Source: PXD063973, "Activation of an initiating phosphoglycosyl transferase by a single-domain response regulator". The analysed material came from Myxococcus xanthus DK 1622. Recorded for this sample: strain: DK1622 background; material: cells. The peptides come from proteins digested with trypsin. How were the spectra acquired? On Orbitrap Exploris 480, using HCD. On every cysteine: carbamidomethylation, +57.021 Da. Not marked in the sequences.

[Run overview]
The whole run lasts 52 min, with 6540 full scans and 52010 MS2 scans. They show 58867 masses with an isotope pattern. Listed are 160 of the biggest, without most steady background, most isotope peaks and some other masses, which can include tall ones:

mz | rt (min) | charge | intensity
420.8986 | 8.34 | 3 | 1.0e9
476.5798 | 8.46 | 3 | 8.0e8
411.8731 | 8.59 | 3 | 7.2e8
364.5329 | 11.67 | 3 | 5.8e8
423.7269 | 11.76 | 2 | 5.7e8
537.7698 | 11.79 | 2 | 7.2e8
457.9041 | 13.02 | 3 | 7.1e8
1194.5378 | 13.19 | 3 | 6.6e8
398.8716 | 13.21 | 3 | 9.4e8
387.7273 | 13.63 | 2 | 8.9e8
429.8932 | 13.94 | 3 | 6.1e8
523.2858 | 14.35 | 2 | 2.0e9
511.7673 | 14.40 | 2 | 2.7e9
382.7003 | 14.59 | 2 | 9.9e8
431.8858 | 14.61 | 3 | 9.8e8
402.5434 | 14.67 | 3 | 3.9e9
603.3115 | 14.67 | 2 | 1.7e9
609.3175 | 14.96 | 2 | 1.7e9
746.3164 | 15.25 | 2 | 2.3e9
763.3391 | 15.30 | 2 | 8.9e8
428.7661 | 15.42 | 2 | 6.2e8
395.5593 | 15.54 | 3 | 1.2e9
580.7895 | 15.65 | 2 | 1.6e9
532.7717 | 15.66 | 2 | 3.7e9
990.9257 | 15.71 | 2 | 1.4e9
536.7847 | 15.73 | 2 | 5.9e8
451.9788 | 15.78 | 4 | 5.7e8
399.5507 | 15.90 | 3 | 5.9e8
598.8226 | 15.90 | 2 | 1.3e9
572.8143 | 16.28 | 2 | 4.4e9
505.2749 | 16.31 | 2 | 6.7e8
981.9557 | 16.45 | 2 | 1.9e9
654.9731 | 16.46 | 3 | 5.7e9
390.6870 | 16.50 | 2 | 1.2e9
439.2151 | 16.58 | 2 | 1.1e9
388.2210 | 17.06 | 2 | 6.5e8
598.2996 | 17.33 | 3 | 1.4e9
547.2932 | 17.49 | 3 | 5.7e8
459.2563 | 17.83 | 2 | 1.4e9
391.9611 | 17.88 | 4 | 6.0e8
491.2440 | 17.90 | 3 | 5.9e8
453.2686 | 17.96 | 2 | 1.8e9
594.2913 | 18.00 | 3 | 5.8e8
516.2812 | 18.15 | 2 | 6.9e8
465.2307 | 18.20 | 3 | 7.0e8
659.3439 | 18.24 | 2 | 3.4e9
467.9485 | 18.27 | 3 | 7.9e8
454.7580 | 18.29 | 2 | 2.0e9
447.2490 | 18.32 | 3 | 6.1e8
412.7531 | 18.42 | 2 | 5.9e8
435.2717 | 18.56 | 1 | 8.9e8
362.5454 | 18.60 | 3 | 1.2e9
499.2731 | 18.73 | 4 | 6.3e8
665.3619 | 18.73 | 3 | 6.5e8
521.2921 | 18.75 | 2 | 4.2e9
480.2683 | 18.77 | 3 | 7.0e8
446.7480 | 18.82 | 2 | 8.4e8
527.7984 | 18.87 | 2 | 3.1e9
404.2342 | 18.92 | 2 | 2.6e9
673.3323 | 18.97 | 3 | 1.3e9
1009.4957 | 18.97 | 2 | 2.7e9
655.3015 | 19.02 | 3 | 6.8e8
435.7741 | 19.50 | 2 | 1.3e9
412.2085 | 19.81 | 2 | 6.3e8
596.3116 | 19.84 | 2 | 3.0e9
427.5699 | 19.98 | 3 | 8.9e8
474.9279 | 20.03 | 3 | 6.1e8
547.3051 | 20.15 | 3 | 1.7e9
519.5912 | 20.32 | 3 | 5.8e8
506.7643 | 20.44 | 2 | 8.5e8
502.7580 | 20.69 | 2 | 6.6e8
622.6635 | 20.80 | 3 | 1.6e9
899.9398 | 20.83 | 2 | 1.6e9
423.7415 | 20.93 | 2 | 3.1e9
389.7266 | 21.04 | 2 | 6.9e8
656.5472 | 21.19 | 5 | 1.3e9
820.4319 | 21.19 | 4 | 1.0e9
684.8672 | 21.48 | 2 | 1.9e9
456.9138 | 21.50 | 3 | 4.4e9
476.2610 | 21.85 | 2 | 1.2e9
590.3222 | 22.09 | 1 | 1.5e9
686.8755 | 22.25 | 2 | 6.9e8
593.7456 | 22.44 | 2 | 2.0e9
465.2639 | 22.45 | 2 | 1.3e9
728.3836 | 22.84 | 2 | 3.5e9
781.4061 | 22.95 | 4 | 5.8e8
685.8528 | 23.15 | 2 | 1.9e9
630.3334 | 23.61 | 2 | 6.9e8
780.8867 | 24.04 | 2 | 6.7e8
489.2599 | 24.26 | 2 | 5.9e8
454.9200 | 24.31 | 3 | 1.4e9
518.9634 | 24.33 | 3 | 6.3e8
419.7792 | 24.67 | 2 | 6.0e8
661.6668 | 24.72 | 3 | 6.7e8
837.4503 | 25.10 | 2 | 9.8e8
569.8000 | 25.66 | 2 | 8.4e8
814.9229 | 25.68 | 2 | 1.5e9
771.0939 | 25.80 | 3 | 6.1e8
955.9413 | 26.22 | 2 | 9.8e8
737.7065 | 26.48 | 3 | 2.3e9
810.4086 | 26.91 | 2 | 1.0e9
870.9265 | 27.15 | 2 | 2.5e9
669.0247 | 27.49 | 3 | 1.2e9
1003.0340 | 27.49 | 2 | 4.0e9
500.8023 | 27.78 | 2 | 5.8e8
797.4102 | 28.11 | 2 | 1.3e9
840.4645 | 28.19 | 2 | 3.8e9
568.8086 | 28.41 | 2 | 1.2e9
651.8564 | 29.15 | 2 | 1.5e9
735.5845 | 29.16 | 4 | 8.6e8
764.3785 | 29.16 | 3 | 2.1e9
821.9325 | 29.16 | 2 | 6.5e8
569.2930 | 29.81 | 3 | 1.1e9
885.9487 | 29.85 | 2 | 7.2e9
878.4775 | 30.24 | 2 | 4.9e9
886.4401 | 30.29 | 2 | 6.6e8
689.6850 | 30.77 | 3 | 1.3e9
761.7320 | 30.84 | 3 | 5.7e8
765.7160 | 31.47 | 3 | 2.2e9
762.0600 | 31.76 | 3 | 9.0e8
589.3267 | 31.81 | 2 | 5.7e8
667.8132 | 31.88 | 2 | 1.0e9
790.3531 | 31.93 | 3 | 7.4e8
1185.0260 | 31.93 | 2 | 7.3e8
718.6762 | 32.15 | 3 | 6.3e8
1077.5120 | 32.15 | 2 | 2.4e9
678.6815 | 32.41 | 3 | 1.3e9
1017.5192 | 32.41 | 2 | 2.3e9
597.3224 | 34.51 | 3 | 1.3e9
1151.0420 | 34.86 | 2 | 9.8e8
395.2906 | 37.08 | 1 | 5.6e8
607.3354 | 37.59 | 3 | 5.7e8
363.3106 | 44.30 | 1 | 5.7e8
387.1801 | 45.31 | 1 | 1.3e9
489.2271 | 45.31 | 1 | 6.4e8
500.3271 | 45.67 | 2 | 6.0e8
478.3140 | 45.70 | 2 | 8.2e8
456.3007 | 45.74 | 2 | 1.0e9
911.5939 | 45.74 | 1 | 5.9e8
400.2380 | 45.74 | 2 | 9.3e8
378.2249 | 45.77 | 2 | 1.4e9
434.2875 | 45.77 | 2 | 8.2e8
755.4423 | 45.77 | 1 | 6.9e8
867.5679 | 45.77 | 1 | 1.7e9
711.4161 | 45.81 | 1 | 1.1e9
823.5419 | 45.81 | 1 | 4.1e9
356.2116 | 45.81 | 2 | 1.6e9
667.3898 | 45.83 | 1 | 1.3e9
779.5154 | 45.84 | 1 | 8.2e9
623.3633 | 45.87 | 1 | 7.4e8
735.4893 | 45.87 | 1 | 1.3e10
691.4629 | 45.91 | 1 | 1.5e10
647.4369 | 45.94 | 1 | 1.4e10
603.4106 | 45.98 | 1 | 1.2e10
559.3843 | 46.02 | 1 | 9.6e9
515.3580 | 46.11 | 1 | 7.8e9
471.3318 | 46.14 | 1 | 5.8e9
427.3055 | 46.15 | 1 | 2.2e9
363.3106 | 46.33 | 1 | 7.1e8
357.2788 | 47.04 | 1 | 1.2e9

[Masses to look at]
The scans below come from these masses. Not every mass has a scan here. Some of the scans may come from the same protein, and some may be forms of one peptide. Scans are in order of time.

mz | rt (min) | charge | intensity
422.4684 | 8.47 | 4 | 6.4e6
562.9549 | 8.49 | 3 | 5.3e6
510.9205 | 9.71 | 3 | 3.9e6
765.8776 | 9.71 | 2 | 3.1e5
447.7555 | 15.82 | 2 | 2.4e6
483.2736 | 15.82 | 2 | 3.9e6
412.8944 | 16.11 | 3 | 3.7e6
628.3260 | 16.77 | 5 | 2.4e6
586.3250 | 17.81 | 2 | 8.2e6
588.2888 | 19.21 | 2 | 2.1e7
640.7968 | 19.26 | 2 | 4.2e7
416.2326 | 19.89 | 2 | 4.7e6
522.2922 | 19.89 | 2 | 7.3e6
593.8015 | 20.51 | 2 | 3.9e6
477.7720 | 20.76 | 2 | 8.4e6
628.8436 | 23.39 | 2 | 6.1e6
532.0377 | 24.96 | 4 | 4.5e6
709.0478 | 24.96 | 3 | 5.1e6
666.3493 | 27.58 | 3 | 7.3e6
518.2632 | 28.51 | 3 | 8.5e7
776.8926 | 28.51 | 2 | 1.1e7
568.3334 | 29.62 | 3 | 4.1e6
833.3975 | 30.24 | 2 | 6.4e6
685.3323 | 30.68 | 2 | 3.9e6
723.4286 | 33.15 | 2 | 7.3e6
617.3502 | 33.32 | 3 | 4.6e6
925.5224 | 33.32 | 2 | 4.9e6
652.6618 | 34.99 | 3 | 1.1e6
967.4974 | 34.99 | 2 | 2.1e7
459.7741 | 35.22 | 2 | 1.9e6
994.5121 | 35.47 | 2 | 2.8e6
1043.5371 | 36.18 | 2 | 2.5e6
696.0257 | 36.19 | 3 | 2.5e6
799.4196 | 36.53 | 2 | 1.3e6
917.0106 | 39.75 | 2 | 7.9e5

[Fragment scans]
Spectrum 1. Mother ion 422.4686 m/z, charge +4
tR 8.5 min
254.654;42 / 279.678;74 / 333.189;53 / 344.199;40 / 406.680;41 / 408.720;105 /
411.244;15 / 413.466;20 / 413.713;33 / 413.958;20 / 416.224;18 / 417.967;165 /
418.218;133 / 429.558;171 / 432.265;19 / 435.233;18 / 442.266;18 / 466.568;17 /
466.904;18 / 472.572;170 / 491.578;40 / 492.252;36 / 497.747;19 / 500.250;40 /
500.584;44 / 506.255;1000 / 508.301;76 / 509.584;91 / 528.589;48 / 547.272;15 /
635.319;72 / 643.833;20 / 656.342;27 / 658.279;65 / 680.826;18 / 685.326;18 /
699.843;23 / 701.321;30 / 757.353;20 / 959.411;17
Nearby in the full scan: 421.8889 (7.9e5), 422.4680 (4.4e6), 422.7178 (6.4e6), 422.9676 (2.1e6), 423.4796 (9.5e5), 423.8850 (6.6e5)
Peak labels: 279.678 y4++, 344.199 y5++, 408.720 y6++, 643.833 y10++, 429.558 y10+++, 472.572 y11+++, 506.255 y12+++, 635.319 y10-NH3++, 699.843 y11-NH3++, 417.967 p-H2O++++, 418.218 p-NH3++++
Ranking:
1) GLTEAQRDEEVQRR (90%)
Protein: Non-ribosomal peptide synthase MxaA (MXAN_4525, Q1D3T0)

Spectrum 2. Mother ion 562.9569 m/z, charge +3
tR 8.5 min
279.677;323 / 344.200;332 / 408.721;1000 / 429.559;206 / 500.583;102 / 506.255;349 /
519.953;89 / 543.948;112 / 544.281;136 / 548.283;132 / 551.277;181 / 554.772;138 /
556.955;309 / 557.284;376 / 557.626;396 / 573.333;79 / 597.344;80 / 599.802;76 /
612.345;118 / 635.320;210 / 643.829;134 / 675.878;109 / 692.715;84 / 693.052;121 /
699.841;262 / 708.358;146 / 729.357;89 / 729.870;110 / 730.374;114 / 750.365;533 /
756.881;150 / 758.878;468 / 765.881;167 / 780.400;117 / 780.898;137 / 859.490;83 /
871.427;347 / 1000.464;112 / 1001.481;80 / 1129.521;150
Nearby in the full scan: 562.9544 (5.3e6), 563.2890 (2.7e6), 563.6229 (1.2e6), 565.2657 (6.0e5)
Same neutral mass as scan 1, at another charge and at about the same time. Recurring here: scan 1's y4++, y5++, y6++, y10++ and y12+++.
Peak labels: 279.677 y4++, 344.200 y5++, 408.721 y6++, 544.281 y8++, 643.829 y10++, 708.358 y11++, 758.878 y12++, 506.255 y12+++, 543.948 y13+++, 871.427 b8, 1000.464 b9, 1129.521 b10, 756.881 b13++, 599.802 y9-NH3++, 635.320 y10-NH3++, 699.841 y11-NH3++, 750.365 y12-NH3++, 556.955 p-H2O+++, 557.284 p-NH3+++
Ranking:
1) GLTEAQRDEEVQRR (99%)
Protein: Non-ribosomal peptide synthase MxaA (MXAN_4525, Q1D3T0)

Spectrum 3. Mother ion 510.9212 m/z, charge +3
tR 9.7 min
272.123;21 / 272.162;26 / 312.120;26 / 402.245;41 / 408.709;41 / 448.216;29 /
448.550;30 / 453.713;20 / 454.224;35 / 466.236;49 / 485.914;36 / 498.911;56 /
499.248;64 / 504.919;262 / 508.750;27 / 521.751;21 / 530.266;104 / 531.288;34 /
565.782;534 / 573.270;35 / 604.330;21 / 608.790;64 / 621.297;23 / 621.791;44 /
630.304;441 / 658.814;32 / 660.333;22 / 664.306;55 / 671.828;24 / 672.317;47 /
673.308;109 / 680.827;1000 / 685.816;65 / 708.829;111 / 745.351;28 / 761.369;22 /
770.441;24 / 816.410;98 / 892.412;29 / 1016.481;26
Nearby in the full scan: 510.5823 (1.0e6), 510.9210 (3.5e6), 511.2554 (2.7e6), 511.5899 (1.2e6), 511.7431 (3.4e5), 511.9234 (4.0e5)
Relative to scan 2, the neutral mass is about 156.11 Da lighter. Shifted by that mass, divided by the ion's charge: that scan's y8++ to 466.236 (y7++ here), y10++ to 565.782 (y9++ here), y11++ to 630.304 (y10++ here), y12++ to 680.827 (y11++ here), y12+++ to 454.224 (y11+++ here).
Peak labels: 402.245 y3, 531.288 y4, 660.333 y5, 466.236 y7++, 530.266 y8++, 565.782 y9++, 630.304 y10++, 680.827 y11++, 454.224 y11+++, 272.162 b3, 521.751 y8-NH3++, 621.297 y10-H2O++, 621.791 y10-NH3++, 671.828 y11-H2O++, 672.317 y11-NH3++, 504.919 p-H2O+++
Ranking:
1) GLTEAQRDEEVQR (99%)
Protein: Non-ribosomal peptide synthase MxaA (MXAN_4525, Q1D3T0)

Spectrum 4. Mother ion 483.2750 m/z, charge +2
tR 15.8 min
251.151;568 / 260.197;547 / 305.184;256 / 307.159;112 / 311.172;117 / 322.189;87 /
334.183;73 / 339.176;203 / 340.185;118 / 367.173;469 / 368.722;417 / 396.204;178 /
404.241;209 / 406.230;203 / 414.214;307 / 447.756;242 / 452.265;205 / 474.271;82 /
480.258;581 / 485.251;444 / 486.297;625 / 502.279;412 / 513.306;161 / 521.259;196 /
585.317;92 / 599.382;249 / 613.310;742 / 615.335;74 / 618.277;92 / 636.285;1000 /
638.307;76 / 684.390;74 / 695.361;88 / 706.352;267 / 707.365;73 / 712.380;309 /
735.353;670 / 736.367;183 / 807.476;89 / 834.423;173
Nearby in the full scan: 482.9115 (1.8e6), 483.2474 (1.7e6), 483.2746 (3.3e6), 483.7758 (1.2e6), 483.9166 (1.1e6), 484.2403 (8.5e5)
Peak labels: 260.197 y2, 486.297 y4, 599.382 y5, 368.722 y6++, 807.476 y7, 404.241 y7++, 447.756 y8++, 367.173 b4, 480.258 b5, 706.352 b7, 339.176 a4, 452.265 a5, 474.271 p-H2O++, 322.189 int(AHI), 340.185 int(IPE)
Ranking:
1) ASAHIPELK (99%)
Protein: Corrinoid adenosyltransferase (MXAN_5941, Q1CZU5)
Probable co-eluting peptide: HIYAQVVDDTTGK [z=3] - 251.151 b2, 305.184 y3, 406.230 y4, 414.214 b3, 485.251 b4, 521.259 y5, 613.310 b5, 636.285 y6, 712.380 b6, 735.353 y7, 834.423 y8

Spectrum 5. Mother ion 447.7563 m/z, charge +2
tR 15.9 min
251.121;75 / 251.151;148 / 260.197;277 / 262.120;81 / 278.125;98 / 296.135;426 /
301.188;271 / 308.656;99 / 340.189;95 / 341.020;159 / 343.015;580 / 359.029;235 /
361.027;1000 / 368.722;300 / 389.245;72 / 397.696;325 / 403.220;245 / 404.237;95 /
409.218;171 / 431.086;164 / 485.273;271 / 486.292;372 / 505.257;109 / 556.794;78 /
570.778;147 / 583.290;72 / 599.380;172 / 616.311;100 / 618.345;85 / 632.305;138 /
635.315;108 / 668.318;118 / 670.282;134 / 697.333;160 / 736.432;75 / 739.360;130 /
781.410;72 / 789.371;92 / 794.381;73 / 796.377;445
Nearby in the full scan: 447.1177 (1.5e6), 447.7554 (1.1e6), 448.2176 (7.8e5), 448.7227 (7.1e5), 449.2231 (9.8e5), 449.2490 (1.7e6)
Compared with scan 4, this peptide measures about 71.04 Da lighter. The two peak together, so the shorter may have broken off the longer in the ion source. The peaks in common include scan 4's y2, y4, y5, y6++ and y7++. Shifted by that mass: that scan's b4 to 296.135 (b3 here), b5 to 409.218 (b4 here), b7 to 635.315 (b6 here), y7 to 736.432 (y6 here).
Peak labels: 260.197 y2, 389.245 y3, 486.292 y4, 599.380 y5, 736.432 y6, 368.722 y6++, 404.237 y7++, 296.135 b3, 409.218 b4, 635.315 b6, 278.125 b3-H2O, 340.189 int(IPE)
Ranking:
1) SAHIPELK (99%)
Protein: Corrinoid adenosyltransferase (MXAN_5941, Q1CZU5)

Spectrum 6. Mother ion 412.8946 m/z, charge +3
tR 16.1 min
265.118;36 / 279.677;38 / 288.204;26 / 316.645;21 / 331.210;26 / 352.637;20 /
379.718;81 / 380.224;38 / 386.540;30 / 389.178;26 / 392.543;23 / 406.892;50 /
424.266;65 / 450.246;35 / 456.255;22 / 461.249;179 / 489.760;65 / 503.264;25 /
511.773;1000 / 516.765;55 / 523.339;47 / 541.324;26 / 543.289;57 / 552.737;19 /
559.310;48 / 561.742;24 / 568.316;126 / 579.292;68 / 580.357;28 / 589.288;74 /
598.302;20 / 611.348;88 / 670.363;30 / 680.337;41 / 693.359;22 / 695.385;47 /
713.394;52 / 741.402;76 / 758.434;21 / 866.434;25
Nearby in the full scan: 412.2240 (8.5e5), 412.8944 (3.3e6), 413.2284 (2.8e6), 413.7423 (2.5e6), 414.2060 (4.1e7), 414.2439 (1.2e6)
Peak labels: 279.677 y4++, 758.434 y6, 379.718 y6++, 461.249 y7++, 511.773 y8++, 568.316 y9++, 541.324 y4-NH3, 670.363 y5-NH3, 741.402 y6-NH3, 503.264 y8-NH3++, 559.310 y9-H2O++, 406.892 p-H2O+++, 265.118 int(TY)
Ranking:
1) TLTYAELNRR (99%)
Protein: Non-ribosomal peptide synthase MxaA (MXAN_4525, Q1D3T0)

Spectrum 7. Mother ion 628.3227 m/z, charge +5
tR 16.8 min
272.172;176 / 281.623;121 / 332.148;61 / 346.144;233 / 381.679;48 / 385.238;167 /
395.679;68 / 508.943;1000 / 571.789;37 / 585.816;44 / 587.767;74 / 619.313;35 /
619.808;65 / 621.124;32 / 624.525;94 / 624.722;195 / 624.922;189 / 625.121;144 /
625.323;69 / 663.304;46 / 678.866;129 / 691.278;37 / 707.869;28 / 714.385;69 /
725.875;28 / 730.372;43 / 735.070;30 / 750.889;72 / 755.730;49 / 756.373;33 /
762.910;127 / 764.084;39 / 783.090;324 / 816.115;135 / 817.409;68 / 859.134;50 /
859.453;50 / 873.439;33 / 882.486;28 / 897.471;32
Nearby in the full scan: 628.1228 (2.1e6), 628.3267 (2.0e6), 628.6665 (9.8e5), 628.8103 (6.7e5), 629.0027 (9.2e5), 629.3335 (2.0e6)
Peak labels: 663.304 y6, 873.439 y8, 882.486 y16++, 735.070 y20+++, 764.084 y21+++, 783.090 y22+++, 816.115 y23+++, 859.134 y24+++, 897.471 y25+++, 281.623 b5++, 691.278 b6, 346.144 b6++, 395.679 b7++, 624.525 p-H2O^5, 624.722 p-NH3^5, 624.922 p-NH3^5 isotope, 625.121 p-NH3^5 2nd isotope, 625.323 p-NH3^5 3rd isotope
Ranking:
1) HTAHDEVGSGPERPVTRPQVIPLSSGQER at M+1 (80%)
2) other (20%)
Protein: Non-ribosomal peptide synthase MxaA (MXAN_4525, Q1D3T0), if the peptide is right

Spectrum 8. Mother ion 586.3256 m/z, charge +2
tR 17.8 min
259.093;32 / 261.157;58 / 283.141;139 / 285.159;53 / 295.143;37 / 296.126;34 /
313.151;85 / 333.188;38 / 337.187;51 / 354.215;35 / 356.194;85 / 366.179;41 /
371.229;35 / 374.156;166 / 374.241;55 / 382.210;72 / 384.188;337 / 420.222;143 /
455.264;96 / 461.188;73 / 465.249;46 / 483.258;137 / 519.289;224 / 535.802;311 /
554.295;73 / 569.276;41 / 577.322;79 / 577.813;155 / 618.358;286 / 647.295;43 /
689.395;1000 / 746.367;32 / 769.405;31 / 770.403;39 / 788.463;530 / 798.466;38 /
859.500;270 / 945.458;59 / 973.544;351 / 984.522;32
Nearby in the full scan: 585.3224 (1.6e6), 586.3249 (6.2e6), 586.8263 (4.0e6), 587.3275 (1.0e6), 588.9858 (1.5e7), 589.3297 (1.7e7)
Peak labels: 333.188 y3, 420.222 y4, 519.289 y5, 618.358 y6, 689.395 y7, 788.463 y8, 859.500 y9, 973.544 y10, 535.802 y11++, 313.151 b3, 384.188 b4, 483.258 b5, 554.295 b6, 295.143 b3-H2O, 296.126 b3-NH3, 366.179 b4-H2O, 465.249 b5-H2O, 285.159 a3, 356.194 a4, 455.264 a5, 577.322 p-H2O++, 577.813 p-NH3++, 283.141 int(PNA), 382.210 int(PNAV)
Ranking:
1) TPNAVAVVSGTR (99%)
Protein: Non-ribosomal peptide synthase MxaA (MXAN_4525, Q1D3T0)

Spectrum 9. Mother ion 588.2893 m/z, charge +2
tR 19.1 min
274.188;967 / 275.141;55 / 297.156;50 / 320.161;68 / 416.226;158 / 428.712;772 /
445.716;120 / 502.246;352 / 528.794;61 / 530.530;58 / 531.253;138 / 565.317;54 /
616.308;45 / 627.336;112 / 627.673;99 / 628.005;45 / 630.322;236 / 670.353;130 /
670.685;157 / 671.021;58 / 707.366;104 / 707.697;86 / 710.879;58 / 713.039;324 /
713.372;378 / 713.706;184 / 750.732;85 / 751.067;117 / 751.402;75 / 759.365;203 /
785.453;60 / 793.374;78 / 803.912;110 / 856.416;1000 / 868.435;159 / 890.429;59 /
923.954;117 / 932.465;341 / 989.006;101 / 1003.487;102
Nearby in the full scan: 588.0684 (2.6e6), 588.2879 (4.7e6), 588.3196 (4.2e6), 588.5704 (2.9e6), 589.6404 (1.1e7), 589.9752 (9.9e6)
Peak labels: 416.226 y4, 531.253 y5, 630.322 y6, 759.365 y7, 856.416 y8, 428.712 y8++, 1003.487 y9, 502.246 y9++, 320.161 b3
Ranking:
1) TAFPEVDGSPR (99%)
Protein: Non-ribosomal peptide synthase MxaA (MXAN_4525, Q1D3T0)

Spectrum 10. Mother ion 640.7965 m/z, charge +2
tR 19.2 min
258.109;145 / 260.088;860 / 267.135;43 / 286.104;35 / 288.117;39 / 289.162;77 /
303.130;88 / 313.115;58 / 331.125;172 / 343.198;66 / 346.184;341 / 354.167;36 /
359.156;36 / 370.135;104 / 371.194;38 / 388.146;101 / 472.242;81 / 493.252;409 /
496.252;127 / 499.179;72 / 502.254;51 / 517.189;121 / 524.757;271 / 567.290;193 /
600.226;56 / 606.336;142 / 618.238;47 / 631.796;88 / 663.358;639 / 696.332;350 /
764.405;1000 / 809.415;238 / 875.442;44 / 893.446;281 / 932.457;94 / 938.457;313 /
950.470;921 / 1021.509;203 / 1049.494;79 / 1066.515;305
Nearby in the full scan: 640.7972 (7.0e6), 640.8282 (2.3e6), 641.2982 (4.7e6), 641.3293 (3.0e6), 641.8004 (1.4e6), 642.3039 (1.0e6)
Peak labels: 289.162 y3, 346.184 y4, 493.252 y5, 606.336 y6, 663.358 y7, 764.405 y8, 893.446 y9, 950.470 y10, 1021.509 y11, 260.088 b3, 331.125 b4, 388.146 b5, 517.189 b6, 618.238 b7, 875.442 y9-H2O, 932.457 y10-H2O, 502.254 y11-H2O++, 313.115 b4-H2O, 370.135 b5-H2O, 499.179 b6-H2O, 600.226 b7-H2O, 303.130 a4, 631.796 p-H2O++, 258.109 int(AGE), 288.117 int(GET), 359.156 int(AGET)
Ranking:
1) SGDAGETGLFGGGR (99%)
Protein: Corrinoid adenosyltransferase (MXAN_5941, Q1CZU5)
Probable co-eluting peptide: TLQEIEAGTYR [z=2] - 343.198 b3, 472.242 b4, 496.252 y4, 567.290 y5, 696.332 y6, 809.415 y7, 938.457 y8, 1066.515 y9

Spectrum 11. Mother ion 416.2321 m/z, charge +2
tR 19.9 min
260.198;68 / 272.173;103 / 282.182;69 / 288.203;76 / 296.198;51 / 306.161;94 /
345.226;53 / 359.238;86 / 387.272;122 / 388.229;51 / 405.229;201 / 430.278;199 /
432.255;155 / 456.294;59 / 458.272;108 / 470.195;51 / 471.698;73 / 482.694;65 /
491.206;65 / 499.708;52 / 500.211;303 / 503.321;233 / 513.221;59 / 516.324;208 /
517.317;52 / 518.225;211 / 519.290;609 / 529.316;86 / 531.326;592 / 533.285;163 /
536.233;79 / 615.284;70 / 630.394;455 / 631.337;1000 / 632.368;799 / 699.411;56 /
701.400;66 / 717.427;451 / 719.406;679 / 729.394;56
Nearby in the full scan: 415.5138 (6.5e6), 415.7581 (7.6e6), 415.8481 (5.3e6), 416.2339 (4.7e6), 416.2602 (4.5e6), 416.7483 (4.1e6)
Peak labels: 387.272 y3, 516.324 y4, 631.337 y5
Ranking:
1) SLDELVR (85%)
2) SLDEIVR (5%)
I/L variants: identical fragment masses.
Protein: Non-ribosomal peptide synthase MxaA (MXAN_4525, Q1D3T0)
Probable co-eluting peptide: LSVTAAIR [z=2] - 288.203 y2, 359.238 y3, 430.278 y4, 531.326 y5, 630.394 y6, 717.427 y7

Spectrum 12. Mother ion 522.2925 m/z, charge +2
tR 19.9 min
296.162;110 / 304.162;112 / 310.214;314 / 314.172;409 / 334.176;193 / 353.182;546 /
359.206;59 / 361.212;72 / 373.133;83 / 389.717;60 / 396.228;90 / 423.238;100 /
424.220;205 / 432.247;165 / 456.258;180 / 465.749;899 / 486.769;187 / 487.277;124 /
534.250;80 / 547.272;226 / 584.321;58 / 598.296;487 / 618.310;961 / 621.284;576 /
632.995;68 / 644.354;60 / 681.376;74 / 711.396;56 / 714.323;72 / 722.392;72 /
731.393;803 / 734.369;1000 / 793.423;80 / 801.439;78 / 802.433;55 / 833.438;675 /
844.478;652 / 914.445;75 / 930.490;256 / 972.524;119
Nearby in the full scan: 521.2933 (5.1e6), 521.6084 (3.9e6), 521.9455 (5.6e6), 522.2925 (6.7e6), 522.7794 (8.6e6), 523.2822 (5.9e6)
Peak labels: 304.162 y2, 534.250 y4, 621.284 y5, 734.369 y6, 833.438 y7, 930.490 y8, 465.749 y8++, 310.214 b3
Ranking:
1) LPVLSTEER (99%)
Protein: Non-ribosomal peptide synthase MxaA (MXAN_4525, Q1D3T0)

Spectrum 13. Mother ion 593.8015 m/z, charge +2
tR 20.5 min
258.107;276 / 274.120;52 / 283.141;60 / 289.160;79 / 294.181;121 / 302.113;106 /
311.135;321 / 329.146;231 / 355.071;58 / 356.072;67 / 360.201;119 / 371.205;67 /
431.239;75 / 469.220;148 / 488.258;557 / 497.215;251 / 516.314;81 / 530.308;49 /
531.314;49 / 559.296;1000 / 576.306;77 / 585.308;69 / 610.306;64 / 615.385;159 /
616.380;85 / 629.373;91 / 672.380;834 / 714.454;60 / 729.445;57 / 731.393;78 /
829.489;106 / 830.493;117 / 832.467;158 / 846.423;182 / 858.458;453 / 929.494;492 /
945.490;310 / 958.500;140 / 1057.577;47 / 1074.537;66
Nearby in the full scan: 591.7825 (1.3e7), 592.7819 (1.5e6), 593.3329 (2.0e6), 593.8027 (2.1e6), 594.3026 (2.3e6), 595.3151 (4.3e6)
Peak labels: 289.160 y3, 360.201 y4, 431.239 y5, 488.258 y6, 559.296 y7, 672.380 y8, 858.458 y9, 929.494 y10, 258.107 b2, 329.146 b3, 311.135 b3-H2O, 497.215 b4-H2O, 610.306 b5-H2O, 371.205 int(AWL)
Ranking:
1) EQAWLAGAAGGR (99%)
Protein: Non-ribosomal peptide synthase MxaA (MXAN_4525, Q1D3T0)

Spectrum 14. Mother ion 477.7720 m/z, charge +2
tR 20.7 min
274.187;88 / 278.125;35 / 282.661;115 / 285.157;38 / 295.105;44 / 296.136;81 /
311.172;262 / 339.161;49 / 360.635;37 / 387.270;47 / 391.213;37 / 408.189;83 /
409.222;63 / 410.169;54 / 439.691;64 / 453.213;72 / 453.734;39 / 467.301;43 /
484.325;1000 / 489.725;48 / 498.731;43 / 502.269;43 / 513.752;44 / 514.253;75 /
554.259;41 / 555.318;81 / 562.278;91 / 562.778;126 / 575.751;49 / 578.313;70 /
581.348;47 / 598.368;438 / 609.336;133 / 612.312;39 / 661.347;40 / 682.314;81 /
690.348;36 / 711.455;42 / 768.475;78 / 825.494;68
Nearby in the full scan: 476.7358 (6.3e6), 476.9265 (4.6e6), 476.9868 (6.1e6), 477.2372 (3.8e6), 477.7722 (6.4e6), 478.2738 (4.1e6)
Peak labels: 274.187 y2, 387.270 y3, 484.325 y4, 598.368 y5, 711.455 y6, 768.475 y7, 825.494 y8, 467.301 y4-NH3, 581.348 y5-NH3, 453.213 b5-H2O, 285.157 int(GLN)
Ranking:
1) EGGLNPLVR (99%)
Protein: Non-ribosomal peptide synthase MxaA (MXAN_4525, Q1D3T0)

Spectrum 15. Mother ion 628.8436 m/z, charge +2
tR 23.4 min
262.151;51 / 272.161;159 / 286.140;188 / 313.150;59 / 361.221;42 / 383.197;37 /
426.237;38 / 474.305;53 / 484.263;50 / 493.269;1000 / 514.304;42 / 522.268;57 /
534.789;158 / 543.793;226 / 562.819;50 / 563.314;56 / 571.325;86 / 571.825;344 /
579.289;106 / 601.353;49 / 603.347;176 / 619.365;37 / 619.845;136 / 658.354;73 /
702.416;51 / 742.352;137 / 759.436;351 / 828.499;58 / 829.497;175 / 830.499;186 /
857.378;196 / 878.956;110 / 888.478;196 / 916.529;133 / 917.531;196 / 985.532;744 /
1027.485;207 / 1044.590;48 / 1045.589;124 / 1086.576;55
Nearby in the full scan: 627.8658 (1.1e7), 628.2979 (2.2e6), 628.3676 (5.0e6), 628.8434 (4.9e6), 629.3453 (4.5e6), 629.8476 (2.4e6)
Peak labels: 262.151 y2, 361.221 y3, 474.305 y4, 603.347 y5, 702.416 y6, 759.436 y7, 888.478 y8, 985.532 y9, 493.269 y9++, 1086.576 y10, 543.793 y10++, 272.161 b3, 484.263 y9-H2O++, 534.789 y10-H2O++, 619.845 p-H2O++
Ranking:
1) GLTPEGVEIVSR (99%)
Protein: VWA domain-containing protein (MXAN_3786, Q1D5V5)
Probable co-eluting peptide: DIGLDYGPSYR [z=2] - 286.140 b3, 522.268 y4, 579.289 y5, 742.352 y6, 857.378 y7, 1027.485 y9

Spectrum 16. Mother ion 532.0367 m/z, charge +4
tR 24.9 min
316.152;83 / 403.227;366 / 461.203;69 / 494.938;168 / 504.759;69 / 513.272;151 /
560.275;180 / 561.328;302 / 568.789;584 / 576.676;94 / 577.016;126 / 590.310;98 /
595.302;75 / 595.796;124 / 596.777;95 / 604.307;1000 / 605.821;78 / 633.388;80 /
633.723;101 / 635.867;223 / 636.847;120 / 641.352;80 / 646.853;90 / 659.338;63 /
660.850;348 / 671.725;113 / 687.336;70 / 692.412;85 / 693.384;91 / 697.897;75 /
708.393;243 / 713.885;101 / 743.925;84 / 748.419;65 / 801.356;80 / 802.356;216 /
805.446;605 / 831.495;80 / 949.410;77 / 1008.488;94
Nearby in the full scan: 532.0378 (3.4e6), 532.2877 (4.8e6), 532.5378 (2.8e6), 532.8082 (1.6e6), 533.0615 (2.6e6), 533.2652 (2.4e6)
Peak labels: 561.328 y5, 708.393 y6, 805.446 y7, 403.227 y7++, 504.759 b9++, 568.789 b10++, 604.307 b11++, 660.850 b12++, 560.275 b10-NH3++, 595.302 b11-H2O++, 595.796 b11-NH3++, 316.152 int(SEV), 461.203 int(PFSE), 659.338 int(PFSEVV)
Ranking:
1) KTVLDAQDHQALPFSEVVK (90%)
Protein: Non-ribosomal peptide synthase MxaA (MXAN_4525, Q1D3T0)

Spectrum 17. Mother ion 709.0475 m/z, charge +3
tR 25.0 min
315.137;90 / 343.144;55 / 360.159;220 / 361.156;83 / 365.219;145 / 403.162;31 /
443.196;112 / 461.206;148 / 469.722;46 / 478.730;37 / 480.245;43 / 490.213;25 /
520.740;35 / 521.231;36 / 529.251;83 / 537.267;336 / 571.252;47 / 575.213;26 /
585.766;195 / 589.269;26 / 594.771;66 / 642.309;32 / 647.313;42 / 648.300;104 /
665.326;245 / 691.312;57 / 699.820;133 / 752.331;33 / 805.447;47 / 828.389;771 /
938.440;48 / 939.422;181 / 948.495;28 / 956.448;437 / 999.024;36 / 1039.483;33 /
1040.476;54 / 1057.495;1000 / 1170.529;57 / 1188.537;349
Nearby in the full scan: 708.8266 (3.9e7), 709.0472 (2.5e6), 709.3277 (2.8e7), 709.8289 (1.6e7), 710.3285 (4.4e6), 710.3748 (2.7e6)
Peak labels: 805.447 y7, 948.495 y17++, 999.024 y18++
Ranking:
1) KTVLDAQDHQALPFSEVVK (60%)
2) other (40%)
Protein: Non-ribosomal peptide synthase MxaA (MXAN_4525, Q1D3T0), if the peptide is right
Probable co-eluting peptide: DLMTQYQGDFAK [z=2] - 360.159 b3, 365.219 y3, 461.206 b4, 480.245 y4, 537.267 y5, 589.269 b5, 665.326 y6, 752.331 b6, 828.389 y7, 956.448 y8, 1057.495 y9, 1188.537 y10

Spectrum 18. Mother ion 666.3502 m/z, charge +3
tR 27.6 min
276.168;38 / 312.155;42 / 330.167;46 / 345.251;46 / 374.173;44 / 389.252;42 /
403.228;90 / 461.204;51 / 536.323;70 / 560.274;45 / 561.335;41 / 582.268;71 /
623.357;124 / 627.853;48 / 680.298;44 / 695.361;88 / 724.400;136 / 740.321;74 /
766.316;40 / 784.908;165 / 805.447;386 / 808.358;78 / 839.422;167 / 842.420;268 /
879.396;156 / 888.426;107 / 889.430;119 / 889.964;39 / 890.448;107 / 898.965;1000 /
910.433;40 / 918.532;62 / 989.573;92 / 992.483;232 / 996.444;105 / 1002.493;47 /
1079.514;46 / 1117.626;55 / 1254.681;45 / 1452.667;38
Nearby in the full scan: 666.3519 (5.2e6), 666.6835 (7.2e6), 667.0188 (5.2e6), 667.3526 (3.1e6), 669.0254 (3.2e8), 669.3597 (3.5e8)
Peak labels: 345.251 y3, 805.447 y7, 403.228 y7++, 918.532 y8, 989.573 y9, 1117.626 y10, 1254.681 y11, 627.853 y11++, 784.908 y14++, 842.420 y15++, 898.965 y16++, 1079.514 b10, 889.964 y16-H2O++, 890.448 y16-NH3++, 461.204 int(PFSE), 560.274 int(PFSEV)
Ranking:
1) TVLDAQDHQALPFSEVVK (99%)
Protein: Non-ribosomal peptide synthase MxaA (MXAN_4525, Q1D3T0)

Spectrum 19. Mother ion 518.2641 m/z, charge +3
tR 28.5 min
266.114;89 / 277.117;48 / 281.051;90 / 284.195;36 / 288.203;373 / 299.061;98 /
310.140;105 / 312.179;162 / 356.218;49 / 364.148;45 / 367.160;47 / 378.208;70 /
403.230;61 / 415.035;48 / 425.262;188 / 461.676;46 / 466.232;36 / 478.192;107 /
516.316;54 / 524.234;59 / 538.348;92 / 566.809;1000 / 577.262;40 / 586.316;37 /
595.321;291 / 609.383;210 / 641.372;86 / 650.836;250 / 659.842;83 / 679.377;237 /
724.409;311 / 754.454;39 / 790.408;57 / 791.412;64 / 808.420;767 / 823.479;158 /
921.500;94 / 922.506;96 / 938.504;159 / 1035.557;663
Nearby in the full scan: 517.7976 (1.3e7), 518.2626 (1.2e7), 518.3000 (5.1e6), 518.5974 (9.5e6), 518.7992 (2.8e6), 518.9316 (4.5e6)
Peak labels: 312.179 y2, 425.262 y3, 538.348 y4, 609.383 y5, 724.409 y6, 823.479 y7, 938.504 y8, 1035.557 y9, 566.809 y10++, 595.321 y11++, 659.842 y12++, 364.148 b3, 586.316 y11-H2O++, 650.836 y12-H2O++, 277.117 int(FE), 310.140 int(PPD), 367.160 int(GPPD), 524.234 int(PPDVD)
Ranking:
1) SFEGPPDVDALLHR (99%)
Protein: Corrinoid adenosyltransferase (MXAN_5941, Q1CZU5)
Probable co-eluting peptide: LIEYLDLR [z=2] - 288.203 y2, 356.218 b3, 403.230 y3, 516.316 y4, 679.377 y5, 808.420 y6, 921.500 y7

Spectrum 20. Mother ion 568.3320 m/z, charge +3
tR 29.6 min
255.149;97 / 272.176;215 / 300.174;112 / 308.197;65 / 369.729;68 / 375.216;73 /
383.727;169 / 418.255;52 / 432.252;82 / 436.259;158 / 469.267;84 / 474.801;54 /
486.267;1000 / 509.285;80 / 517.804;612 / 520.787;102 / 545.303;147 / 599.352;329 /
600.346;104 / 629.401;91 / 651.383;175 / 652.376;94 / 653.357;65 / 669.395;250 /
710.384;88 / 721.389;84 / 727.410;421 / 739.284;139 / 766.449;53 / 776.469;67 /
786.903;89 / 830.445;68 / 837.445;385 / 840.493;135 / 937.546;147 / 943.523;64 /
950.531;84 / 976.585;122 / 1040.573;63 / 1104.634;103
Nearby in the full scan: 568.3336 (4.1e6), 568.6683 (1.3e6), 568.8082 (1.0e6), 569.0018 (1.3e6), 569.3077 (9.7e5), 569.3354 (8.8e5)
Peak labels: 486.267 y4, 599.352 y5, 727.410 y6, 840.493 y7, 937.546 y8, 517.804 y9++, 669.395 b6, 766.449 b7, 383.727 b7++, 432.252 b8++, 976.585 b9, 1104.634 b10, 710.384 y6-NH3, 509.285 y9-NH3++, 651.383 b6-H2O, 652.376 b6-NH3, 375.216 b7-NH3++, 308.197 int(LPP)
Ranking:
1) EKLQGLPPLQLPVDR (90%)
Protein: Non-ribosomal peptide synthase MxaA (MXAN_4525, Q1D3T0)

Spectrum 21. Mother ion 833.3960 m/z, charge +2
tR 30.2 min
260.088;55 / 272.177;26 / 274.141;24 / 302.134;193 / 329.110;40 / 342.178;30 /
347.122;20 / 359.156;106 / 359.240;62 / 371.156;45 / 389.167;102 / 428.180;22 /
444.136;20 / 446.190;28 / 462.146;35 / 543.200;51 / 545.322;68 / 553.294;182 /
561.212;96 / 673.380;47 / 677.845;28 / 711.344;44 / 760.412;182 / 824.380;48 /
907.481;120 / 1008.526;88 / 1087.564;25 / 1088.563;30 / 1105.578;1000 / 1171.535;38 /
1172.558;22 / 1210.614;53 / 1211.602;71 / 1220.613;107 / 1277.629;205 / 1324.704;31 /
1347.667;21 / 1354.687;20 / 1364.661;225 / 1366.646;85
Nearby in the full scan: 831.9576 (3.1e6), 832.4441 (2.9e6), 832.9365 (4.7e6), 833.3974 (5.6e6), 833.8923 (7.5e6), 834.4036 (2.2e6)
Peak labels: 359.240 y3, 545.322 y4, 673.380 y5, 760.412 y6, 907.481 y7, 1008.526 y8, 1105.578 y9, 553.294 y9++, 1220.613 y10, 1277.629 y11, 1364.661 y12, 302.134 b3, 389.167 b4, 446.190 b5, 561.212 b6, 1087.564 y9-H2O, 1088.563 y9-NH3, 371.156 b4-H2O, 428.180 b5-H2O, 543.200 b6-H2O, 274.141 a3, 260.088 int(SGD), 359.156 int(DVSG)
Ranking:
1) SDVSGDPTFSQWLAR (99%)
Protein: Non-ribosomal peptide synthase MxaA (MXAN_4525, Q1D3T0)

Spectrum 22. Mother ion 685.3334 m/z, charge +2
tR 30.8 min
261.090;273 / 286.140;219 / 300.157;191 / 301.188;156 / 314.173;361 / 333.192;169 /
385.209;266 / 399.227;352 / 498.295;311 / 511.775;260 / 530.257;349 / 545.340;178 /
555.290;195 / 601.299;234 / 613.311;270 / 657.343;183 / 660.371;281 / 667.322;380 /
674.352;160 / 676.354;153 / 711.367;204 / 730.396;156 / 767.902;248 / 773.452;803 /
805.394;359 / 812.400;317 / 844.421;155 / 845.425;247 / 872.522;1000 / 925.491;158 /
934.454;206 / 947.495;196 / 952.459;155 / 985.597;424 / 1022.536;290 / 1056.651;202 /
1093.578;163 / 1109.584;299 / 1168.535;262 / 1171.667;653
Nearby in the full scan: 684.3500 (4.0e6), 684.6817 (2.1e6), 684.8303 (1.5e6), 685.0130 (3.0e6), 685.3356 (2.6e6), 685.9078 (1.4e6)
Peak labels: 613.311 y5, 812.400 y7, 925.491 y8, 1022.536 y9, 511.775 y9++, 1109.584 y10, 555.290 y10++, 261.090 b2, 667.322 y6-NH3
Ranking:
1) MESPLQAGFFSR (90%)
Protein: VWA domain-containing protein (MXAN_3786, Q1D5V5)

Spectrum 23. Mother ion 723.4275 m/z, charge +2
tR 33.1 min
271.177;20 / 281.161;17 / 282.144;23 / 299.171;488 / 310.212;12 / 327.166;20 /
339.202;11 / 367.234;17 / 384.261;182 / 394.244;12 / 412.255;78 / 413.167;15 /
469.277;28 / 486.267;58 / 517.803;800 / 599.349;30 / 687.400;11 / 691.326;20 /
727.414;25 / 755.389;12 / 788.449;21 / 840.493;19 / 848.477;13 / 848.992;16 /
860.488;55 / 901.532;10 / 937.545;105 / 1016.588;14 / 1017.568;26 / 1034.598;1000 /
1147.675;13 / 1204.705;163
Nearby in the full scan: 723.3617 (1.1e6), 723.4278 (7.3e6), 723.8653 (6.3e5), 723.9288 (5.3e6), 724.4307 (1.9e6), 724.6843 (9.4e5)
Against scan 20, the neutral mass is about 257.13 Da lighter. The peaks in common include scan 20's y4, y5, y6, y7, y8 and y9++. Moved by the same mass: that scan's b6 to 412.255 (b4 here).
Peak labels: 486.267 y4, 599.349 y5, 727.414 y6, 840.493 y7, 937.545 y8, 469.277 y8++, 1034.598 y9, 517.803 y9++, 1147.675 y10, 1204.705 y11, 299.171 b3, 412.255 b4, 1016.588 y9-H2O, 1017.568 y9-NH3, 281.161 b3-H2O, 282.144 b3-NH3, 394.244 b4-H2O, 271.177 a3, 384.261 a4, 310.212 int(LPV), 339.202 int(PLQ)
Ranking:
1) LQGLPPLQLPVDR (99%)
Protein: Non-ribosomal peptide synthase MxaA (MXAN_4525, Q1D3T0)

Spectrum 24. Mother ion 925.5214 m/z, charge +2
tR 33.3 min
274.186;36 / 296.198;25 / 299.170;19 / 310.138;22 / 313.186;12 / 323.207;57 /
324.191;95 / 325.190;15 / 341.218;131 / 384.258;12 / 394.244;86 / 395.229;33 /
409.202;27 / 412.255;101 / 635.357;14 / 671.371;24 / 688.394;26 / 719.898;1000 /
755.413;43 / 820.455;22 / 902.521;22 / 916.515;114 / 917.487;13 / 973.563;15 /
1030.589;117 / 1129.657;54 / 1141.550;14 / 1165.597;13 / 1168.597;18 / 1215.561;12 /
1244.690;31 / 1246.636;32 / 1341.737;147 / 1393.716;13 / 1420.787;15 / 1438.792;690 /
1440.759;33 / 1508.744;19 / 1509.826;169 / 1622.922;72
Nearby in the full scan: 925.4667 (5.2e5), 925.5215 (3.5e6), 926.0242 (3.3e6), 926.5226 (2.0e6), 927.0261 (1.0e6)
Peak labels: 274.186 y2, 688.394 y6, 973.563 y9, 1030.589 y10, 1129.657 y11, 1244.690 y12, 1341.737 y13, 671.371 y13++, 1438.792 y14, 719.898 y14++, 1509.826 y15, 755.413 y15++, 1622.922 y16, 341.218 b3, 412.255 b4, 820.455 b8, 1420.787 y14-H2O, 323.207 b3-H2O, 324.191 b3-NH3, 394.244 b4-H2O, 395.229 b4-NH3, 384.258 a4, 916.515 p-H2O++, 310.138 int(PPD)
Ranking:
1) QVIAPPDVGATLSVVEVR (99%)
Protein: Non-ribosomal peptide synthase MxaA (MXAN_4525, Q1D3T0)

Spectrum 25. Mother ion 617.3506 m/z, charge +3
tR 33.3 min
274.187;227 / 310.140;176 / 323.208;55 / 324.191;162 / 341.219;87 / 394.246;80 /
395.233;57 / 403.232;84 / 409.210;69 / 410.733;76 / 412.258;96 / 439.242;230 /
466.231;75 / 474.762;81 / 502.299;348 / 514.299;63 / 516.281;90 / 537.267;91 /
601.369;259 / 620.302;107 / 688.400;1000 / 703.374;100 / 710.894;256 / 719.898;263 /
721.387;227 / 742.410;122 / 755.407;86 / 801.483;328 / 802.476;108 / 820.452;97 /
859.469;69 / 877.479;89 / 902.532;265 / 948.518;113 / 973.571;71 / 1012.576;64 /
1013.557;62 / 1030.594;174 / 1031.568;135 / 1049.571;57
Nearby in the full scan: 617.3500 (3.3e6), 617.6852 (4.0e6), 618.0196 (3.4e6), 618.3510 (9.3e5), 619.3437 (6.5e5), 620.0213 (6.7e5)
The same neutral mass as scan 24, in a different charge state and at about the same time. Recurring here: that scan's b4, b8, y2, y6, y9, y10, y14++ and y15++.
Peak labels: 274.187 y2, 403.232 y3, 502.299 y4, 601.369 y5, 688.400 y6, 801.483 y7, 902.532 y8, 973.571 y9, 1030.594 y10, 719.898 y14++, 755.407 y15++, 341.219 b3, 412.258 b4, 721.387 b7, 820.452 b8, 877.479 b9, 948.518 b10, 1049.571 b11, 1012.576 y10-H2O, 1013.557 y10-NH3, 710.894 y14-H2O++, 323.208 b3-H2O, 324.191 b3-NH3, 394.246 b4-H2O, 395.233 b4-NH3, 703.374 b7-H2O, 859.469 b9-H2O, 1031.568 b11-H2O, 310.140 int(PPD), 409.210 int(PPDV), 466.231 int(PPDVG), 537.267 int(PPDVGA)
Ranking:
1) QVIAPPDVGATLSVVEVR (99%)
Protein: Non-ribosomal peptide synthase MxaA (MXAN_4525, Q1D3T0)

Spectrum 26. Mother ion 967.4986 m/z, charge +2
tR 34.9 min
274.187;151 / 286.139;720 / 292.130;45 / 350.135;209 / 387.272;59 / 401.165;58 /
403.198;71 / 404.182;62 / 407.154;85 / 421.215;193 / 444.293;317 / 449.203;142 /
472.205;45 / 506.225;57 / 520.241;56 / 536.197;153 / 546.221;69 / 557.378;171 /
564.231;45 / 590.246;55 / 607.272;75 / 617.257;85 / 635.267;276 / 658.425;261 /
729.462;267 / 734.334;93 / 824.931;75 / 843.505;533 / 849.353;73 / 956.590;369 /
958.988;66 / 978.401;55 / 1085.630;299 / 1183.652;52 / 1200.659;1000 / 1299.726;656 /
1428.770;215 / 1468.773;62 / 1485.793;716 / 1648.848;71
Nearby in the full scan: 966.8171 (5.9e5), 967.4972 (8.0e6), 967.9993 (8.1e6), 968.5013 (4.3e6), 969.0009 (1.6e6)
Peak labels: 274.187 y2, 387.272 y3, 444.293 y4, 557.378 y5, 658.425 y6, 729.462 y7, 843.505 y8, 956.590 y9, 1085.630 y10, 1200.659 y11, 1299.726 y12, 1428.770 y13, 1485.793 y14, 1648.848 y15, 824.931 y15++, 286.139 b3, 449.203 b4, 506.225 b5, 635.267 b6, 734.334 b7, 978.401 b9, 1468.773 y14-NH3, 617.257 b6-H2O, 607.272 a6, 958.988 p-NH3++, 292.130 int(AYG), 350.135 int(DAY), 401.165 int(GEVD), 407.154 int(DAYG), 472.205 int(DELN)
Ranking:
1) VDAYGEVDELNATLGLVR (50%)
2) VDAYGEVDELNATIGLVR (50%)
I/L variants: identical fragment masses.
Protein: Corrinoid adenosyltransferase (MXAN_5941, Q1CZU5)

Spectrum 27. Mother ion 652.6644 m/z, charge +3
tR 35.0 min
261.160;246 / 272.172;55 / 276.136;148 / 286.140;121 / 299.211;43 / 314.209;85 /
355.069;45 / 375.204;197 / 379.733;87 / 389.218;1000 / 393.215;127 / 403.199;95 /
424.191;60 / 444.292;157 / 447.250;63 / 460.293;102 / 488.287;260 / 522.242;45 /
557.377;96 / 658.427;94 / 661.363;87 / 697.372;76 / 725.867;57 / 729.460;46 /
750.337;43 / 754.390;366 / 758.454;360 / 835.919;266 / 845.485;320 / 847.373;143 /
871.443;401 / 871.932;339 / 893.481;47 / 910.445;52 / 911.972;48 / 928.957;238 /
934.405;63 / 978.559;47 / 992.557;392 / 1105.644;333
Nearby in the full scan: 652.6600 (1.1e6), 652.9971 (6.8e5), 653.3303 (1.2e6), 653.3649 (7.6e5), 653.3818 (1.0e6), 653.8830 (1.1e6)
Peak labels: 444.292 y4, 557.377 y5, 658.427 y6, 729.460 y7, 661.363 y12++, 725.867 y13++, 754.390 y14++, 835.919 y15++, 871.443 y16++, 928.957 y17++, 286.140 b3
Ranking:
1) VDAYGEVDELNATLGLVR with a sodium ion in place of a proton (+21.982 Da); the site is not settled (45%)
2) VDAYGEVDELNATIGLVR, carrying a sodium ion in place of a proton (+21.982 Da) at an undetermined site (45%)
I/L variants: identical fragment masses.
Protein: Corrinoid adenosyltransferase (MXAN_5941, Q1CZU5)

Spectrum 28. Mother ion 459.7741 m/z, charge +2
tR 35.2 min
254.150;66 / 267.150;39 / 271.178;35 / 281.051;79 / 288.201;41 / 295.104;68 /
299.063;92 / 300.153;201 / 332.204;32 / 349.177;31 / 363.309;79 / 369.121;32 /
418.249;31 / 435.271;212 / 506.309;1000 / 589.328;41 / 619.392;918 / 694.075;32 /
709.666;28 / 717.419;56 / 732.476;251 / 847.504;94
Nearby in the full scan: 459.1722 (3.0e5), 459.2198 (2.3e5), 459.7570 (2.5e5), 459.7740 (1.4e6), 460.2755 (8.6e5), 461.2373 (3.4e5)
Peak labels: 288.201 y2, 435.271 y3, 506.309 y4, 619.392 y5, 732.476 y6, 847.504 y7, 300.153 b3, 271.178 y2-NH3, 418.249 y3-NH3
Ranking:
1) ADILAFLR (99%)
Protein: Non-ribosomal peptide synthase MxaA (MXAN_4525, Q1D3T0)

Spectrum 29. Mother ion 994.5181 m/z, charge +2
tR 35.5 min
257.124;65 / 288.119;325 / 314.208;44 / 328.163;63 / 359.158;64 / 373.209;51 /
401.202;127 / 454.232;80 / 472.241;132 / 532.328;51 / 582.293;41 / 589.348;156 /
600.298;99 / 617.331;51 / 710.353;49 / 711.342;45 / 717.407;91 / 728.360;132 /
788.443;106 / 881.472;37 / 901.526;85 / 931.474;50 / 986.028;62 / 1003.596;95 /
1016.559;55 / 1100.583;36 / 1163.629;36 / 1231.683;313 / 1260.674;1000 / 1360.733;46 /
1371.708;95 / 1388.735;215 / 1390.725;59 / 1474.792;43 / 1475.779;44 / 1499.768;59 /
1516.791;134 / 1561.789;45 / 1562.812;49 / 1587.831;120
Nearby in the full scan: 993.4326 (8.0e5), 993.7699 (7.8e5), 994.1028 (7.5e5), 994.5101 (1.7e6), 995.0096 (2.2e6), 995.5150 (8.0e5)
Peak labels: 532.328 y4, 589.348 y5, 717.407 y6, 788.443 y7, 901.526 y8, 1016.559 y9, 1163.629 y10, 1260.674 y11, 1388.735 y12, 1516.791 y13, 1587.831 y14, 288.119 b3, 401.202 b4, 472.241 b5, 600.298 b6, 728.360 b7, 1371.708 y12-NH3, 1499.768 y13-NH3, 454.232 b5-H2O, 582.293 b6-H2O, 710.353 b7-H2O, 373.209 a4, 257.124 int(QQ), 328.163 int(AQQ)
Ranking:
1) SEALAQQPFDLAQGPLFR (99%)
Protein: Non-ribosomal peptide synthase MxaA (MXAN_4525, Q1D3T0)
Probable co-eluting peptide: LLSLSNEPMPLLETFKR [z=2] - 314.208 b3, 1003.596 y8, 1231.683 y10, 1360.733 y11

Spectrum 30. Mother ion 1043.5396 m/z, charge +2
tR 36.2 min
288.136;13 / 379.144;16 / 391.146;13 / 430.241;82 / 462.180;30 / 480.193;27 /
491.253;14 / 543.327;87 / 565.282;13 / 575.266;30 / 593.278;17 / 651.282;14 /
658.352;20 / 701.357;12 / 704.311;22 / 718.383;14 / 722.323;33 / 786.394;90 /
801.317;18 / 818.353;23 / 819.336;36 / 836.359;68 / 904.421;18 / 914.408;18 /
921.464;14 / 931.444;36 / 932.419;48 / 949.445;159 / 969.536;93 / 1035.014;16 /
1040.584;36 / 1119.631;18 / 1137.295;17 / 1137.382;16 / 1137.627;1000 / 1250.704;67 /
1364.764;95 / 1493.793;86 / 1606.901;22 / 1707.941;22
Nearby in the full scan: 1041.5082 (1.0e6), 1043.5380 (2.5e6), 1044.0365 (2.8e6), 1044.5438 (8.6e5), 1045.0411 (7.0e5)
Peak labels: 430.241 y4, 543.327 y5, 658.352 y6, 969.536 y9, 1040.584 y10, 1137.627 y11, 1250.704 y12, 1364.764 y13, 1493.793 y14, 1606.901 y15, 1707.941 y16, 379.144 b3, 480.193 b4, 593.278 b5, 722.323 b6, 836.359 b7, 949.445 b8, 1119.631 y11-H2O, 462.180 b4-H2O, 575.266 b5-H2O, 704.311 b6-H2O, 818.353 b7-H2O, 819.336 b7-NH3, 931.444 b8-H2O, 932.419 b8-NH3, 565.282 a5, 1035.014 p-NH3++, 491.253 int(FTLE)
Ranking:
1) ACFTLENIPAPTLDLPGTR (99%)
Protein: Non-ribosomal peptide synthase MxaA (MXAN_4525, Q1D3T0)

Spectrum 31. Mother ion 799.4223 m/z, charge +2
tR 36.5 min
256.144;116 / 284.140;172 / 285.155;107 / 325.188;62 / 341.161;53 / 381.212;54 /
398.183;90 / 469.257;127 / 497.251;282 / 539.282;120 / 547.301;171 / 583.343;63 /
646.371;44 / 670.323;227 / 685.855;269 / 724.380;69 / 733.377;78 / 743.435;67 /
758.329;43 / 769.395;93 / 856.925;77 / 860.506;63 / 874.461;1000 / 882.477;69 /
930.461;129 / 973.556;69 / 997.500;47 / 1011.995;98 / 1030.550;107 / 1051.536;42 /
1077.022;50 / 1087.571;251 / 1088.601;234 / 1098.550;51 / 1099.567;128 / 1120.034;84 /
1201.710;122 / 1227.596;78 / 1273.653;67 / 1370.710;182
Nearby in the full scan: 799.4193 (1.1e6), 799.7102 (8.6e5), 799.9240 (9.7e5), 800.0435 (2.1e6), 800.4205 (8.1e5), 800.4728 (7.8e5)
Peak labels: 547.301 y4, 646.371 y5, 874.461 y7, 1030.550 y9, 1087.571 y10, 1273.653 y11, 1370.710 y12, 685.855 y12++, 325.188 b3, 724.380 b7, 1051.536 b10, 256.144 int(PW-CO), 284.140 int(PW), 341.161 int(PWG), 398.183 int(PWGG), 497.251 int(PWGGV)
Ranking:
1) NLPWGGVPMVPQFR (99%)
Protein: VWA domain-containing protein (MXAN_3786, Q1D5V5)

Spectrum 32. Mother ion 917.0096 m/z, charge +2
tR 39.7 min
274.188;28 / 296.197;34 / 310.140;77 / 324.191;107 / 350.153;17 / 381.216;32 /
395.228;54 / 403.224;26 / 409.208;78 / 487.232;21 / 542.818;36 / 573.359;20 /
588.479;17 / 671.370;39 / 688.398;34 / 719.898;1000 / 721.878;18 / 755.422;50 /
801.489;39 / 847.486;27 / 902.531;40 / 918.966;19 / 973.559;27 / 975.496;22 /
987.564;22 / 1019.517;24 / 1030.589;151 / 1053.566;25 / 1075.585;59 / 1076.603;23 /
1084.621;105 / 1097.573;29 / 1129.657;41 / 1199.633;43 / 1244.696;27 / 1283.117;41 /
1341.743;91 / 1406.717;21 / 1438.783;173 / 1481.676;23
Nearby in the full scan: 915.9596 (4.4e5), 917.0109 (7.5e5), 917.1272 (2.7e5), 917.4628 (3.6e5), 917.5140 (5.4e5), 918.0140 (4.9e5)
Compared with scan 24, the neutral mass is about 17.02 Da lighter. Shared peaks include scan 24's y10, y11, y12, y13, y13++, y14, y14++ and y15++. Moved by the same mass: scan 24's b3 to 324.191, b4 to 395.228.
Peak labels: 274.188 y2, 403.224 y3, 688.398 y6, 801.489 y7, 902.531 y8, 973.559 y9, 1030.589 y10, 1129.657 y11, 1244.696 y12, 1341.743 y13, 671.370 y13++, 1438.783 y14, 719.898 y14++, 755.422 y15++, 324.191 b3, 395.228 b4, 296.197 a3, 310.140 int(PPD), 409.208 int(PPDV)
Ranking:
1) [Gln->pyro-Glu]-QVIAPPDVGATLSVVEVR (99%)
Protein: Non-ribosomal peptide synthase MxaA (MXAN_4525, Q1D3T0)

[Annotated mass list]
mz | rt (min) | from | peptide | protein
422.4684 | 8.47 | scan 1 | GLTEAQRDEEVQRR | Non-ribosomal peptide synthase MxaA (Q1D3T0)
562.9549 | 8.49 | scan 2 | GLTEAQRDEEVQRR | Non-ribosomal peptide synthase MxaA (Q1D3T0)
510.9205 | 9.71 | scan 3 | GLTEAQRDEEVQR | Non-ribosomal peptide synthase MxaA (Q1D3T0)
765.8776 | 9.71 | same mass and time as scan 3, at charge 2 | GLTEAQRDEEVQR | Non-ribosomal peptide synthase MxaA (Q1D3T0)
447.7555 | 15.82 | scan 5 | SAHIPELK | Corrinoid adenosyltransferase (Q1CZU5)
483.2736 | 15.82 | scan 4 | ASAHIPELK | Corrinoid adenosyltransferase (Q1CZU5)
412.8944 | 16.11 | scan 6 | TLTYAELNRR | Non-ribosomal peptide synthase MxaA (Q1D3T0)
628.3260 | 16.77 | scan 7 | HTAHDEVGSGPERPVTRPQVIPLSSGQER at M+1 (uncertain) | Non-ribosomal peptide synthase MxaA (Q1D3T0), if the peptide is right
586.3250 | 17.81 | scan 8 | TPNAVAVVSGTR | Non-ribosomal peptide synthase MxaA (Q1D3T0)
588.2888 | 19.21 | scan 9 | TAFPEVDGSPR | Non-ribosomal peptide synthase MxaA (Q1D3T0)
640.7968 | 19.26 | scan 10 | SGDAGETGLFGGGR | Corrinoid adenosyltransferase (Q1CZU5)
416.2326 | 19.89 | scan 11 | SLDELVR | Non-ribosomal peptide synthase MxaA (Q1D3T0)
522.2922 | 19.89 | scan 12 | LPVLSTEER | Non-ribosomal peptide synthase MxaA (Q1D3T0)
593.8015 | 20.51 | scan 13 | EQAWLAGAAGGR | Non-ribosomal peptide synthase MxaA (Q1D3T0)
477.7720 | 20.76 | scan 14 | EGGLNPLVR | Non-ribosomal peptide synthase MxaA (Q1D3T0)
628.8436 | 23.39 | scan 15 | GLTPEGVEIVSR | VWA domain-containing protein (Q1D5V5)
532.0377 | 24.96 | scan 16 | KTVLDAQDHQALPFSEVVK | Non-ribosomal peptide synthase MxaA (Q1D3T0)
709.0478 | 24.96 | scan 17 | KTVLDAQDHQALPFSEVVK (uncertain) | Non-ribosomal peptide synthase MxaA (Q1D3T0), if the peptide is right
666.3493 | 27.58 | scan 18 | TVLDAQDHQALPFSEVVK | Non-ribosomal peptide synthase MxaA (Q1D3T0)
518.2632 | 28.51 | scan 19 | SFEGPPDVDALLHR | Corrinoid adenosyltransferase (Q1CZU5)
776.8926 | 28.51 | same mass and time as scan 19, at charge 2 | SFEGPPDVDALLHR | Corrinoid adenosyltransferase (Q1CZU5)
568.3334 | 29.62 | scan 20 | EKLQGLPPLQLPVDR | Non-ribosomal peptide synthase MxaA (Q1D3T0)
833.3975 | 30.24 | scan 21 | SDVSGDPTFSQWLAR | Non-ribosomal peptide synthase MxaA (Q1D3T0)
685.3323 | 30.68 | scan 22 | MESPLQAGFFSR | VWA domain-containing protein (Q1D5V5)
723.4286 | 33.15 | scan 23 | LQGLPPLQLPVDR | Non-ribosomal peptide synthase MxaA (Q1D3T0)
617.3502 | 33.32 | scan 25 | QVIAPPDVGATLSVVEVR | Non-ribosomal peptide synthase MxaA (Q1D3T0)
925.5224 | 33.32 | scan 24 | QVIAPPDVGATLSVVEVR | Non-ribosomal peptide synthase MxaA (Q1D3T0)
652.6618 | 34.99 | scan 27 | VDAYGEVDELNATLGLVR plus a sodium ion in place of a proton (+21.982 Da), site not determined (I or L uncertain) | Corrinoid adenosyltransferase (Q1CZU5)
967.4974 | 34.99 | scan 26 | VDAYGEVDELNATLGLVR (I or L uncertain) | Corrinoid adenosyltransferase (Q1CZU5)
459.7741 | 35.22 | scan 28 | ADILAFLR | Non-ribosomal peptide synthase MxaA (Q1D3T0)
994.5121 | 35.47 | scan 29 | SEALAQQPFDLAQGPLFR | Non-ribosomal peptide synthase MxaA (Q1D3T0)
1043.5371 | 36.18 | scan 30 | ACFTLENIPAPTLDLPGTR | Non-ribosomal peptide synthase MxaA (Q1D3T0)
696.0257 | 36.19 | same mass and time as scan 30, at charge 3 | ACFTLENIPAPTLDLPGTR | Non-ribosomal peptide synthase MxaA (Q1D3T0)
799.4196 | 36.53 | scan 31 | NLPWGGVPMVPQFR | VWA domain-containing protein (Q1D5V5)
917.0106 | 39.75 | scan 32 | [Gln->pyro-Glu]-QVIAPPDVGATLSVVEVR | Non-ribosomal peptide synthase MxaA (Q1D3T0)

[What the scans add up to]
- Scans 1, 2, 3, 6, 8, 9, 11, 12, 13, 14, 16, 18, 20, 21, 23, 24, 25, 28, 29, 30 and 32: 18 peptides of Non-ribosomal peptide synthase MxaA (MXAN_4525, Q1D3T0). These scans cover residues 46-53, 117-123, 130-190, 253-264, 271-285, 370-384, 387-405, 412-439, 511-519 and 549-570 of its 1515 residues. Scans 7 and 17 may belong here too.
- Scans 4, 5, 10, 19, 26 and 27: 5 peptides of Corrinoid adenosyltransferase (MXAN_5941, Q1CZU5). These scans cover residues 7-20, 28-59 and 79-87 of its 186 residues.
- Scans 15, 22 and 31: 3 peptides of VWA domain-containing protein (MXAN_3786, Q1D5V5). These scans cover residues 170-181, 207-218 and 302-315 of its 493 residues.